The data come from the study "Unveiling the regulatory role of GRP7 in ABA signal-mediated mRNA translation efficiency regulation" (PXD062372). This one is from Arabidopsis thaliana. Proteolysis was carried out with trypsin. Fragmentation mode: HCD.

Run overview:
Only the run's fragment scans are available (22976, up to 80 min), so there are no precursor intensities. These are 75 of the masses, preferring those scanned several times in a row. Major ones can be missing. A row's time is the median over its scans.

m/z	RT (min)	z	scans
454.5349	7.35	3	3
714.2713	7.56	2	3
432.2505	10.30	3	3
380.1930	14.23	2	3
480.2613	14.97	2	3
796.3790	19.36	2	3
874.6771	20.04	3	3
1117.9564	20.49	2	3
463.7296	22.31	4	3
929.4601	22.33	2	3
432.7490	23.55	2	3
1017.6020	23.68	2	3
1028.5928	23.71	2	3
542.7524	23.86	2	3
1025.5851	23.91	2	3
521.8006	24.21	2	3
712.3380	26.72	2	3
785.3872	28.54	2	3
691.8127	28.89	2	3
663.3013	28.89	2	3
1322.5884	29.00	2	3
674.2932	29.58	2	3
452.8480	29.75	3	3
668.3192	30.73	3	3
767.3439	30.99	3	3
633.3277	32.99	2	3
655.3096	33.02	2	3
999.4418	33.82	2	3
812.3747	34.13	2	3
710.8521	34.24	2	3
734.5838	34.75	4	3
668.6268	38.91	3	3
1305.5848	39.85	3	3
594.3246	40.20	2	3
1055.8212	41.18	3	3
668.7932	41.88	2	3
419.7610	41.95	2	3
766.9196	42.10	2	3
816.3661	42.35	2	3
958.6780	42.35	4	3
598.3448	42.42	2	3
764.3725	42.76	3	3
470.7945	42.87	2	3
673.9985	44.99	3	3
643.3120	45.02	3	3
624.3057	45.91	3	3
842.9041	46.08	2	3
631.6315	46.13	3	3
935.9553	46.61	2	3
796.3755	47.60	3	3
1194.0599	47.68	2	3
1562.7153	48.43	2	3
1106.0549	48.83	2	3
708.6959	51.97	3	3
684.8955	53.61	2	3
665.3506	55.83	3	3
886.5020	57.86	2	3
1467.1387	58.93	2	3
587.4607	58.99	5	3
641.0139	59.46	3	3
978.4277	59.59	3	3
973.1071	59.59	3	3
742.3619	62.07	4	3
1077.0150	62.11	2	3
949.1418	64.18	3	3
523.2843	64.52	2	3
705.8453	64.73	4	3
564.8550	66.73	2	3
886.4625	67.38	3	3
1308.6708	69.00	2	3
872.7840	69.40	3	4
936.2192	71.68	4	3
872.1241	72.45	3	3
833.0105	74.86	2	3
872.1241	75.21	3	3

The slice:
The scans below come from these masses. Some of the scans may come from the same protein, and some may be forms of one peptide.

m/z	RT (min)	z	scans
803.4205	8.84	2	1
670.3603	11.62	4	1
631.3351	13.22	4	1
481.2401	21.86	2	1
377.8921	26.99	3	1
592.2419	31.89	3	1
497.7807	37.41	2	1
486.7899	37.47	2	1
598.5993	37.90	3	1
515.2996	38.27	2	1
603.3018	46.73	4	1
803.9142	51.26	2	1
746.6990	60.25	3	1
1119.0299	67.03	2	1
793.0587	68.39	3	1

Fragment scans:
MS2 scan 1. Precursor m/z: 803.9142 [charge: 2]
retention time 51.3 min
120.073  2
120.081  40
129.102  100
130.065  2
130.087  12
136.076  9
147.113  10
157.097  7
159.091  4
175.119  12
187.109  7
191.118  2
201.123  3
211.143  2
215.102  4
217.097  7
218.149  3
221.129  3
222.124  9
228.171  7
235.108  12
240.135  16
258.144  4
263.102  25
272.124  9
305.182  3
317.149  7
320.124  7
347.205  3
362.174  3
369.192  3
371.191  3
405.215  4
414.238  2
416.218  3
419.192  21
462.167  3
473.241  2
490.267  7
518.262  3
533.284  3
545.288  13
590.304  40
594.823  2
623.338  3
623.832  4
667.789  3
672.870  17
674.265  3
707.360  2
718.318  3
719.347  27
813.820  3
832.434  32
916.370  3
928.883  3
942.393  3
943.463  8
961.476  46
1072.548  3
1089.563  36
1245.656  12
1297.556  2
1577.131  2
ID: FDVGVKEIEGWTAR
How sure: 99%
From: Small ribosomal subunit protein uS8z/uS8w (RPS15AA, P42798) (or a close relative)
Matched peaks:
175.119: y1
347.205: y3
533.284: y4
590.304: y5
719.347: y6
832.434: y7
961.476: y8
1089.563: y9
545.288: y9++
594.823: y10++
1245.656: y11
623.338: y11++
672.870: y12++
263.102: b2
362.174: b3
419.192: b4
518.262: b5
943.463: y8-H2O
1072.548: y9-NH3
235.108: a2
490.267: a5
129.102: VG-CO internal
157.097: VG internal
187.109: DV-CO internal
215.102: DV internal
228.171: VK internal
240.135: KE-H2O internal
258.144: KE internal
272.124: DVG internal
371.191: DVGV internal
414.238: GVKE internal
120.081: imm(F)
159.091: imm(W)

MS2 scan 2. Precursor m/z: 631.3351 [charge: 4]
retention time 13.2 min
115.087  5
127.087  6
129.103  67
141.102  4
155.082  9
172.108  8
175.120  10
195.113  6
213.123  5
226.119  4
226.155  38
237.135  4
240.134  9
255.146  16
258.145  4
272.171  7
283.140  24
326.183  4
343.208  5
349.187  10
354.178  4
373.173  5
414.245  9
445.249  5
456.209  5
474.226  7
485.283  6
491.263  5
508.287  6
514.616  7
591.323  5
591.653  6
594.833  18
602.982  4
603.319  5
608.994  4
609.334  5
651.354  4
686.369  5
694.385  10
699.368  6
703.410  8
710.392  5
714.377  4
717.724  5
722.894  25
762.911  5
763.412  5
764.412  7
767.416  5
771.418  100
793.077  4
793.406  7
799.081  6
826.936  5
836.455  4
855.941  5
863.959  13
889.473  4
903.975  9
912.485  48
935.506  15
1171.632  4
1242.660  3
ID: KEDTPKPGQPGQAPRPAGPGAAAAPR
How sure: 99%
From: Small ribosomal subunit protein eS26y (RPS26A, P49206)
Matched peaks:
175.120: y1
272.171: y2
343.208: y3
172.108: y3++
414.245: y4
485.283: y5
710.392: y8
767.416: y9
935.506: y11
594.833: y13++
694.385: y15++
722.894: y16++
771.418: y17++
514.616: y17+++
863.959: y19++
912.485: y20++
651.354: y21+++
258.145: b2
373.173: b3
474.226: b4
699.368: b6
255.146: y2-NH3
326.183: y3-NH3
1171.632: y13-NH3
1242.660: y14-NH3
714.377: y16-NH3++
762.911: y17-NH3++
826.936: y18-NH3++
903.975: y20-NH3++
240.134: b2-H2O
456.209: b4-H2O
127.087: PG-CO internal
155.082: PG internal
226.119: QP internal
226.155: PK internal
283.140: PGQ internal
354.178: PGQA internal
508.287: PKPGQ internal
763.412: y17-NH3++ isotope

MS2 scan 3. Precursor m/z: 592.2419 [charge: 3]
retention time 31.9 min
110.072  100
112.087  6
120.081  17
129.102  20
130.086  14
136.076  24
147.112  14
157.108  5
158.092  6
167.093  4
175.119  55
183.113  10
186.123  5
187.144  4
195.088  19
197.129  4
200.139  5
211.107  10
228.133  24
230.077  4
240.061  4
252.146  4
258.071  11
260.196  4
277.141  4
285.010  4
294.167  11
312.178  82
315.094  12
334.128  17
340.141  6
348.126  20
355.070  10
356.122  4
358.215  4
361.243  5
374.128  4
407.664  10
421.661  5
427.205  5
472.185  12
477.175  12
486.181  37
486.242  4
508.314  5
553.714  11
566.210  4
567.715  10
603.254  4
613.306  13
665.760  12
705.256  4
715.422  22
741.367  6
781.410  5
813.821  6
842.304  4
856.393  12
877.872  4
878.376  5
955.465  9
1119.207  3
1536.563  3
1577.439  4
ID: HGYIGEFEYVDDHR plus a calcium ion in place of two protons (+37.947 Da), site not determined
How sure: 90%
From: Small ribosomal subunit protein uS8z/uS8w (RPS15AA, P42798) (or a close relative)
Matched peaks:
175.119: y1
312.178: y2
427.205: y3
195.088: b2
348.126: b6++
421.661: b7++
486.181: b8++
567.715: b9++
157.108: y1-H2O
158.092: y1-NH3
294.167: y2-H2O
340.141: b3-H2O
477.175: b8-H2O++
665.760: b11-H2O++
167.093: a2
110.072: imm(H)
112.087: imm(R-NH3)
120.081: imm(F)
136.076: imm(Y)

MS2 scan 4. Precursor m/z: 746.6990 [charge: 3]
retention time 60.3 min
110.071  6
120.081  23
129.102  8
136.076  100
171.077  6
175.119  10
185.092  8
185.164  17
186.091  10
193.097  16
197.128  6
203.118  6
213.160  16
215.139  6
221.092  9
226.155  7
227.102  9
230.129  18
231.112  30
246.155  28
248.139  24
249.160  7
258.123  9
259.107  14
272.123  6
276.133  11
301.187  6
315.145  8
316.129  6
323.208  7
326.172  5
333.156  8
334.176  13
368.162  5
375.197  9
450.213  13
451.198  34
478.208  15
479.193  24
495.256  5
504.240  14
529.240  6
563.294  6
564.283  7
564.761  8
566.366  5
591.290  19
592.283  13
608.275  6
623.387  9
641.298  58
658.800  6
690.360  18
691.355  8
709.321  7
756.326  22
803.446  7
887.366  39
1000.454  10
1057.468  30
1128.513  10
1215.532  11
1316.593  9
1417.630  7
ID: QFGYIVLTTSAGIMDHEEAR
How sure: 99%
From: Small ribosomal subunit protein uS8z/uS8w (RPS15AA, P42798) (or a close relative)
Matched peaks:
175.119: y1
246.155: y2
375.197: y3
504.240: y4
641.298: y5
756.326: y6
887.366: y7
1000.454: y8
1057.468: y9
529.240: y9++
1128.513: y10
564.761: y10++
1215.532: y11
608.275: y11++
1316.593: y12
658.800: y12++
1417.630: y13
709.321: y13++
276.133: b2
333.156: b3
258.123: b2-H2O
259.107: b2-NH3
315.145: b3-H2O
316.129: b3-NH3
478.208: b4-H2O
479.193: b4-NH3
591.290: b5-H2O
592.283: b5-NH3
690.360: b6-H2O
691.355: b6-NH3
803.446: b7-H2O
248.139: a2
185.164: IV-CO internal
193.097: GY-CO internal
197.128: LT-H2O internal
213.160: IV internal
215.139: LT internal
221.092: GY internal
334.176: GYI internal
368.162: FGY internal
110.071: imm(H)
120.081: imm(F)
136.076: imm(Y)

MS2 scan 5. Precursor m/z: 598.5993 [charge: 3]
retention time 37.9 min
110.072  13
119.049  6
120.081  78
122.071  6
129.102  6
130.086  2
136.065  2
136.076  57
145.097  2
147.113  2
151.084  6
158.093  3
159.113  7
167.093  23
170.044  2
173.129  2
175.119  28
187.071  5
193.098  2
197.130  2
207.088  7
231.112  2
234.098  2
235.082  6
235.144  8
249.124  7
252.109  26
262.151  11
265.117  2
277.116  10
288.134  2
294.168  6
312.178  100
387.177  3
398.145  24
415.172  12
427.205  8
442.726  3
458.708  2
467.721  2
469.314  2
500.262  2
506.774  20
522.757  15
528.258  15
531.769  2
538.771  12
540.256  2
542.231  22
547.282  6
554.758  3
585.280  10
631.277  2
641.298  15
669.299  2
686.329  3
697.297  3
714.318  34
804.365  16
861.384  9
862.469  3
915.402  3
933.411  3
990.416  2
ID: H(cam)GYIGEFEYVDDHR
How sure: 40%
Lower-ranked matches: (cam)-HGYIGEFEYVDDHR, 30%; another sequence or form, 30%
The site of the modification is ambiguous.
From: Small ribosomal subunit protein uS8z/uS8w (RPS15AA, P42798) (or a close relative), if the peptide is right
Matched peaks, taking the likeliest candidate:
175.119: y1
312.178: y2
427.205: y3
542.231: y4
641.298: y5
804.365: y6
933.411: y7
252.109: b2
415.172: b3
528.258: b4
585.280: b5
714.318: b6
861.384: b7
990.416: b8
158.093: y1-NH3
294.168: y2-H2O
915.402: y7-H2O
234.098: b2-H2O
167.093: a1
387.177: a3
500.262: a4
686.329: a6
187.071: GE internal
249.124: EF-CO internal
277.116: EF internal
110.072: imm(H)
120.081: imm(F)
136.076: imm(Y)

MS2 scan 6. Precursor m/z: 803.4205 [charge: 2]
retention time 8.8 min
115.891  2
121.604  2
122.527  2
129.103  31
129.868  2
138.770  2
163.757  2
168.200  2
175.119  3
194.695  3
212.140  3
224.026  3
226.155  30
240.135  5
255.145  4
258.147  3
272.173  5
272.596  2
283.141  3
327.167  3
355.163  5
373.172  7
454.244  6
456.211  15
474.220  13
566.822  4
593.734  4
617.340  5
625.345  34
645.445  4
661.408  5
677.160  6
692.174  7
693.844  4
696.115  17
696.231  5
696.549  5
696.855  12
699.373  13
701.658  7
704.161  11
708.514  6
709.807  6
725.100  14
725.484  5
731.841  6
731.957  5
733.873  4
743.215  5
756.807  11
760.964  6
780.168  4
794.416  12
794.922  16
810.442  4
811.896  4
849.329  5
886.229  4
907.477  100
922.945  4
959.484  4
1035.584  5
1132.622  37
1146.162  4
Against scan 2, this peptide measures about 916.48 Da lighter. Recurring here: scan 2's b2, b3, b4, b6, y1 and y2. Shifted by that mass, divided by the ion's charge: scan 2's y20++ to 454.244 (y9++ here).
ID: KEDTPKPGQPGQAPR
How sure: 99%
From: Small ribosomal subunit protein eS26y (RPS26A, P49206) (or a close relative)
Matched peaks:
175.119: y1
272.173: y2
625.345: y6
907.477: y9
454.244: y9++
1035.584: y10
1132.622: y11
566.822: y11++
617.340: y12++
258.147: b2
373.172: b3
474.220: b4
699.373: b6
255.145: y2-NH3
240.135: b2-H2O
355.163: b3-H2O
456.211: b4-H2O
794.416: precursor-H2O++
794.922: precursor-NH3++
226.155: PK internal
283.141: PGQ internal

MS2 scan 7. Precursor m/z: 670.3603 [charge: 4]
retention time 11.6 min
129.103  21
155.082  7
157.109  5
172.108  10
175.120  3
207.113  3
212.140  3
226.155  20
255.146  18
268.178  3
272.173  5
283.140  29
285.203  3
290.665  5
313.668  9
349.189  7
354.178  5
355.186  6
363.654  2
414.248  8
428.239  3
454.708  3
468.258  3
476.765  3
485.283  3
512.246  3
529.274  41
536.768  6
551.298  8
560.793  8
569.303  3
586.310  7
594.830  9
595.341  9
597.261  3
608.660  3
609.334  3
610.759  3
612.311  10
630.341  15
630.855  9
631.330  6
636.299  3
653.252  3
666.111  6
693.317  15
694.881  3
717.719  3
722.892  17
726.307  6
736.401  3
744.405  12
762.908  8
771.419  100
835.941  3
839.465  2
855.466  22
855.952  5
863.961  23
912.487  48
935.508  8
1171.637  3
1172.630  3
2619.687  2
Relative to scan 2, this peptide measures about 156.10 Da heavier. The peaks in common include scan 2's y3++, y5, y11, y13++, y16++, y17++, y19++ and y20++. Moved by the same mass: scan 2's b2 to 414.248 (b3 here), b3 to 529.274 (b4 here), b6 to 855.466 (b7 here).
ID: RKEDTPKPGQPGQAPRPAGPGAAAAPR
How sure: 99%
From: Small ribosomal subunit protein eS26y (RPS26A, P49206)
Matched peaks:
175.120: y1
272.173: y2
172.108: y3++
485.283: y5
935.508: y11
468.258: y11++
594.830: y13++
722.892: y16++
771.419: y17++
863.961: y19++
912.487: y20++
608.660: y20+++
285.203: b2
414.248: b3
529.274: b4
855.466: b7
428.239: b7++
476.765: b8++
569.303: b10++
157.109: y1-H2O
255.146: y2-NH3
1171.637: y13-NH3
762.908: y17-NH3++
268.178: b2-NH3
512.246: b4-NH3
612.311: b5-H2O
355.186: b6-H2O++
560.793: b10-NH3++
666.111: precursor-NH3++++
155.082: PG internal
226.155: PK internal
283.140: PGQ internal
354.178: PGQA internal

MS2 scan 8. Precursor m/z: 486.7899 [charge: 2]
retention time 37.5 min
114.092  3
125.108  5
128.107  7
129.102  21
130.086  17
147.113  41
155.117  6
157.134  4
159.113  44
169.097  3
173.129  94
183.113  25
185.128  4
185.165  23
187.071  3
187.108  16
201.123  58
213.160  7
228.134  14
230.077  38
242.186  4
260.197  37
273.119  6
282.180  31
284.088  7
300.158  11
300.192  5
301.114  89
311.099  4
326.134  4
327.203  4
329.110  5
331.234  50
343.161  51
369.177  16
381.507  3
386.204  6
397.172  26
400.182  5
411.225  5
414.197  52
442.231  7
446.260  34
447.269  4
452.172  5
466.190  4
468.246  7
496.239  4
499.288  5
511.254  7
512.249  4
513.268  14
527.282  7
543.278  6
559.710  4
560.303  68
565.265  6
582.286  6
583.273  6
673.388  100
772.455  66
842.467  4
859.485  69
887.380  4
ID: ISVLNDALK
How sure: 99%
From: Small ribosomal subunit protein uS8z/uS8w (RPS15AA, P42798)
Matched peaks:
147.113: y1
260.197: y2
331.234: y3
446.260: y4
560.303: y5
673.388: y6
772.455: y7
859.485: y8
201.123: b2
300.192: b3
129.102: y1-H2O
130.086: y1-NH3
242.186: y2-H2O
543.278: y5-NH3
842.467: y8-NH3
183.113: b2-H2O
282.180: b3-H2O
173.129: a2
157.134: AL-CO internal
159.113: SV-CO internal
169.097: SV-H2O internal
185.128: AL internal
185.165: VL-CO internal
187.071: DA internal
187.108: SV internal
213.160: VL internal
228.134: LN internal
230.077: ND internal
301.114: NDA internal
327.203: VLN internal
343.161: LND internal
414.197: LNDA internal
442.231: VLND internal

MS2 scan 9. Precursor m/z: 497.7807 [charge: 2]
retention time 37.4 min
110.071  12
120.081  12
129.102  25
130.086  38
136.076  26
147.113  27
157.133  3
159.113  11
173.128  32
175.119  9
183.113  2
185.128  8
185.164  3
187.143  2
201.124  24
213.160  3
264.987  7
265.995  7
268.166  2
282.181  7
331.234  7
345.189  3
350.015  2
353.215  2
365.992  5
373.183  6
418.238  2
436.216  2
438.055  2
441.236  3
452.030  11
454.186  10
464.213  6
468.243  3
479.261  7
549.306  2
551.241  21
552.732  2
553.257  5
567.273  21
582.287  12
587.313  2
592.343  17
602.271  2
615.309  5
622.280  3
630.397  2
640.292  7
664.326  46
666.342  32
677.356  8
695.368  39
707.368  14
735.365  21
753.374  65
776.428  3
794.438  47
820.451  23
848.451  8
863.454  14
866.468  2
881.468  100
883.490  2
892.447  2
Against scan 8, this peptide measures about 21.98 Da heavier. Recurring here: scan 8's b2, y1 and y3. Shifted by that mass: scan 8's y4 to 468.243, y5 to 582.287, y6 to 695.368, y7 to 794.438, y8 to 881.468.
ID: ISVLNDALK with a sodium ion in place of a proton (+21.982 Da); the site is not settled
How sure: 90%
From: Small ribosomal subunit protein uS8z/uS8w (RPS15AA, P42798)
Matched peaks:
147.113: y1
331.234: y3
468.243: y4
582.287: y5
695.368: y6
794.438: y7
881.468: y8
441.236: y8++
201.124: b2
664.326: b6
735.365: b7
848.451: b8
129.102: y1-H2O
130.086: y1-NH3
677.356: y6-H2O
776.428: y7-H2O
863.454: y8-H2O
183.113: b2-H2O
282.181: b3-H2O
173.128: a2
707.368: a7
820.451: a8
157.133: AL-CO internal
185.128: AL internal
185.164: VL-CO internal
213.160: VL internal
464.213: VLND(na) internal

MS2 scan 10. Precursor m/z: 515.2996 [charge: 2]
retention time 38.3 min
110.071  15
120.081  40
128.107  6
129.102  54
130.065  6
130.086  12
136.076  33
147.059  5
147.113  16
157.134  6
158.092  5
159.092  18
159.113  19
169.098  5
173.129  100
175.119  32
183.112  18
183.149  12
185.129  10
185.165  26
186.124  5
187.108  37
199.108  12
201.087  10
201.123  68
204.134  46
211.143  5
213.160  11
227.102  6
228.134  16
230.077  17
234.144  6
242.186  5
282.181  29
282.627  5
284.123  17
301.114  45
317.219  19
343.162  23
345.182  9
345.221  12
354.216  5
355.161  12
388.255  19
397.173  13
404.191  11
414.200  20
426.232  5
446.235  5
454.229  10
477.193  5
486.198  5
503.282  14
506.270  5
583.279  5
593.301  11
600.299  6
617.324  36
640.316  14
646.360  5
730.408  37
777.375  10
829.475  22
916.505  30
ID: no confident match

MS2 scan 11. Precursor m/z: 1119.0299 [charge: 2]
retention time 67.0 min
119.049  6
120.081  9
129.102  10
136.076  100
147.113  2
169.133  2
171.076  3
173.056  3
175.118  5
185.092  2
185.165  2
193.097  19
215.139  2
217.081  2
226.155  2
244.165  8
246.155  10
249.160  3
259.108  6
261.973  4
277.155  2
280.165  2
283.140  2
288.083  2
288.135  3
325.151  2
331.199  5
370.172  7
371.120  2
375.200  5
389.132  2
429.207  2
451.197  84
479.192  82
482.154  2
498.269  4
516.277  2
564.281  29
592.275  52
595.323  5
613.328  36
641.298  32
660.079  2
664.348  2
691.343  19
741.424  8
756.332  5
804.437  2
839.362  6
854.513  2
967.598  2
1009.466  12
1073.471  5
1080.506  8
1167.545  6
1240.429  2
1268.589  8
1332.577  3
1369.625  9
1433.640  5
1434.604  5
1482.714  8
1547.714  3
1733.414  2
Compared with scan 4, this peptide measures about 1.03 Da lighter. Shared peaks include that scan's y1, y2, y3, y5 and y6.
ID: (pyro)-QFGYIVLTTSAGIM(ox)DHEEAR
How sure: 99%
From: Small ribosomal subunit protein uS8z/uS8w (RPS15AA, P42798) (or a close relative)
Matched peaks:
175.118: y1
246.155: y2
375.200: y3
641.298: y5
756.332: y6
1073.471: y9
1332.577: y12
1433.640: y13
259.108: b2
479.192: b4
592.275: b5
691.343: b6
804.437: b7
839.362: y7-CH4SO
1009.466: y9-CH4SO
1080.506: y10-CH4SO
1167.545: y11-CH4SO
1268.589: y12-CH4SO
1369.625: y13-CH4SO
1482.714: y14-CH4SO
288.135: a3
451.197: a4
564.281: a5
215.139: LT internal
249.160: YI-CO internal
277.155: YI internal
120.081: imm(F)
136.076: imm(Y)

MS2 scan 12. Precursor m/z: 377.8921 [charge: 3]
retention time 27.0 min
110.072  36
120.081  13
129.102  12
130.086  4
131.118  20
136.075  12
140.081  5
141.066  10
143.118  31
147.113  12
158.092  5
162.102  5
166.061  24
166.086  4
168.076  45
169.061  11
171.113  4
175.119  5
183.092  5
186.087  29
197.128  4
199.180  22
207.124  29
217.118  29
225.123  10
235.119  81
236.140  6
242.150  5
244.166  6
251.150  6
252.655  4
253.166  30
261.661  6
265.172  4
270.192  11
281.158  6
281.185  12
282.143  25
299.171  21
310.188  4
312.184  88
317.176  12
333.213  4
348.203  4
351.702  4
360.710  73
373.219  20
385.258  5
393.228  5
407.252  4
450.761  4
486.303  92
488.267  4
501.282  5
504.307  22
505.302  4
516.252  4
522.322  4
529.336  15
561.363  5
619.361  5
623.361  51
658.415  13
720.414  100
ID: IQGIPHLRPT
How sure: 99%
From: Large ribosomal subunit protein eL34y (RPL34B, Q9FE65)
Matched peaks:
217.118: y2
373.219: y3
486.303: y4
623.361: y5
312.184: y5++
720.414: y6
360.710: y6++
242.150: b2
299.171: b3
351.702: y6-H2O++
501.282: y9-NH3++
225.123: b2-NH3
281.158: b3-H2O
282.143: b3-NH3
143.118: GI-CO internal
158.092: QG-CO internal
171.113: GI internal
186.087: QG internal
207.124: PH-CO internal
235.119: PH internal
251.150: HL internal
270.192: LR internal
348.203: IPH internal
407.252: HLR internal
504.307: PHLR internal
110.072: imm(H)

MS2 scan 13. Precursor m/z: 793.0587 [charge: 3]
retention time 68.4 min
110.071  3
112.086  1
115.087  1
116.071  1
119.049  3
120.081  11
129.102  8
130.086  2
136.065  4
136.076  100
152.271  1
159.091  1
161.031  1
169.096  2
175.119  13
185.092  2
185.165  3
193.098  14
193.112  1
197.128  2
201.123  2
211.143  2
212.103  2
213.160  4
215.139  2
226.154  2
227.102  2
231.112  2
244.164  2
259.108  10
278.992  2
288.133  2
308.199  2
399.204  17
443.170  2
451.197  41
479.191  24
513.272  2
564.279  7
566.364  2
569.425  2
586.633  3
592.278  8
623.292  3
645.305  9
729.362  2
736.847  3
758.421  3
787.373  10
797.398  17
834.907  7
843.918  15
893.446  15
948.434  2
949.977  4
Relative to scan 11, the neutral mass is about 140.11 Da heavier. Shared peaks include scan 11's b2, b4, b5 and y1.
ID: (pyro)-QFGYIVLTTSAGIMDHEEARR
How sure: 90%
From: Small ribosomal subunit protein uS8z/uS8w (RPS15AA, P42798)
Matched peaks:
175.119: y1
797.398: y6
399.204: y6++
736.847: y13++
787.373: y14++
843.918: y15++
893.446: y16++
949.977: y17++
259.108: b2
479.191: b4
592.278: b5
834.907: y15-H2O++
231.112: a2
288.133: a3
451.197: a4
564.279: a5
185.165: IV-CO internal
197.128: LT-H2O internal
213.160: IV internal
215.139: LT internal
110.071: imm(H)
112.086: imm(R-NH3)
120.081: imm(F)
136.076: imm(Y)

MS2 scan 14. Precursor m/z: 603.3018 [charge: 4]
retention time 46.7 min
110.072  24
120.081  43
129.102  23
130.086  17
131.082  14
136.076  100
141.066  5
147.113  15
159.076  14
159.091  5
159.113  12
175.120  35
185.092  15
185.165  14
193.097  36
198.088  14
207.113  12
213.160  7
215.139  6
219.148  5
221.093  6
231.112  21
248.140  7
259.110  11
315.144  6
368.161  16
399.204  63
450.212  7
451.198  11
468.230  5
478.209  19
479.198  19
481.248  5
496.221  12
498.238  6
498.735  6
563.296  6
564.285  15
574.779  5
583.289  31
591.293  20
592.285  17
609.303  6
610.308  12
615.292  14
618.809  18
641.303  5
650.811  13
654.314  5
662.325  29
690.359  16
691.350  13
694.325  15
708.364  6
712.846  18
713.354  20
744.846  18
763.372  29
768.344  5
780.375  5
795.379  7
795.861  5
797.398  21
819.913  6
Against scan 13, the neutral mass is about 33.02 Da heavier. Recurring here: that scan's y1, y6 and y6++.
ID: QFGYIVLTTSAGIM(ox)DHEEARR
How sure: 99%
From: Small ribosomal subunit protein uS8z/uS8w (RPS15AA, P42798)
Matched peaks:
175.120: y1
797.398: y6
399.204: y6++
615.292: y10++
650.811: y11++
694.325: y12++
744.846: y13++
795.379: y14++
496.221: b4
609.303: b5
708.364: b6
780.375: y6-NH3
583.289: y10-CH4SO++
618.809: y11-CH4SO++
662.325: y12-CH4SO++
712.846: y13-CH4SO++
763.372: y14-CH4SO++
259.110: b2-NH3
315.144: b3-H2O
478.209: b4-H2O
479.198: b4-NH3
591.293: b5-H2O
592.285: b5-NH3
690.359: b6-H2O
691.350: b6-NH3
248.140: a2
131.082: SA-CO internal
141.066: SA-H2O internal
159.076: SA internal
185.165: IV-CO internal
193.097: GY-CO internal
213.160: IV internal
215.139: LT internal
221.093: GY internal
368.161: FGY internal
481.248: FGYI internal
110.072: imm(H)
120.081: imm(F)
136.076: imm(Y)

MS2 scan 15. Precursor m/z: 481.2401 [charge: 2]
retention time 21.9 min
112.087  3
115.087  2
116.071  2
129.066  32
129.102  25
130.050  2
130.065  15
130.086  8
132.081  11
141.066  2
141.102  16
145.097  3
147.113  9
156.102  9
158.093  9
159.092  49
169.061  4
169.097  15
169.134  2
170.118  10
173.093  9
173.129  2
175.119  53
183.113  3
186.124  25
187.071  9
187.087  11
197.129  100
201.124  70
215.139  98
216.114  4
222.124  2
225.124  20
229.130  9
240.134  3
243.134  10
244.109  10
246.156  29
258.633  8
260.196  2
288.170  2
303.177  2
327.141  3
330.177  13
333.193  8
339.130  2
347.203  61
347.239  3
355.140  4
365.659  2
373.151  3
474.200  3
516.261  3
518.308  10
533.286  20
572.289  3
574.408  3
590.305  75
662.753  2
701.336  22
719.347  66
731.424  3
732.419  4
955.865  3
Compared with scan 1, this peptide measures about 645.35 Da lighter. Recurring here: that scan's y1, y3, y4, y5 and y6.
ID: EIEGWTAR
How sure: 99%
From: Small ribosomal subunit protein uS8z/uS8w (RPS15AA, P42798) (or a close relative)
Matched peaks:
175.119: y1
246.156: y2
347.203: y3
533.286: y4
590.305: y5
719.347: y6
243.134: b2
158.093: y1-NH3
229.130: y2-NH3
330.177: y3-NH3
516.261: y4-NH3
258.633: y4-NH3++
572.289: y5-H2O
701.336: y6-H2O
225.124: b2-H2O
215.139: a2
145.097: TA-CO internal
169.061: EG-H2O internal
173.093: TA internal
187.071: EG internal
216.114: GW-CO internal
244.109: GW internal
355.140: EGW-H2O internal
373.151: EGW internal
474.200: EGWT internal
112.087: imm(R-NH3)
159.092: imm(W)

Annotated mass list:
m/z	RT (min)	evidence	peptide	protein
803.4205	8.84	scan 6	KEDTPKPGQPGQAPR	RPS26A (or a close relative)
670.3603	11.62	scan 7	RKEDTPKPGQPGQAPRPAGPGAAAAPR	RPS26A
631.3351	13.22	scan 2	KEDTPKPGQPGQAPRPAGPGAAAAPR	RPS26A
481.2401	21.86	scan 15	EIEGWTAR	RPS15AA (or a close relative)
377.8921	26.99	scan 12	IQGIPHLRPT	RPL34B
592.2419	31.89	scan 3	HGYIGEFEYVDDHR, carrying a calcium ion in place of two protons (+37.947 Da) at an undetermined site	RPS15AA (or a close relative)
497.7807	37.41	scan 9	ISVLNDALK with a sodium ion in place of a proton (+21.982 Da) (unlocalised)	RPS15AA
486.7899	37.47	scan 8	ISVLNDALK	RPS15AA
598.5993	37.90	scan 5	H(cam)GYIGEFEYVDDHR (only a guess)	RPS15AA (or a close relative), if the peptide is right
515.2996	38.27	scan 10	no label	-
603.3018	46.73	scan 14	QFGYIVLTTSAGIM(ox)DHEEARR	RPS15AA
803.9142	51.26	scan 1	FDVGVKEIEGWTAR	RPS15AA (or a close relative)
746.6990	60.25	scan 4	QFGYIVLTTSAGIMDHEEAR	RPS15AA (or a close relative)
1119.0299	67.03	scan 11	(pyro)-QFGYIVLTTSAGIM(ox)DHEEAR	RPS15AA (or a close relative)
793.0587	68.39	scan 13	(pyro)-QFGYIVLTTSAGIMDHEEARR	RPS15AA

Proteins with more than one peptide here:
- Scans 1, 3, 4, 8, 9, 11, 13, 14 and 15: 6 peptides of Small ribosomal subunit protein uS8z/uS8w (RPS15AA, P42798). These scans cover residues 4-12, 44-57, 79-92 and 98-118 of its 130 residues. 4 of the peptides could also come from a close relative. Scan 5 may belong here too.
- Scans 2, 6 and 7: 3 peptides of Small ribosomal subunit protein eS26y (RPS26A, P49206). These scans cover residues 104-130 of its 131 residues. 1 of the peptides could also come from a close relative.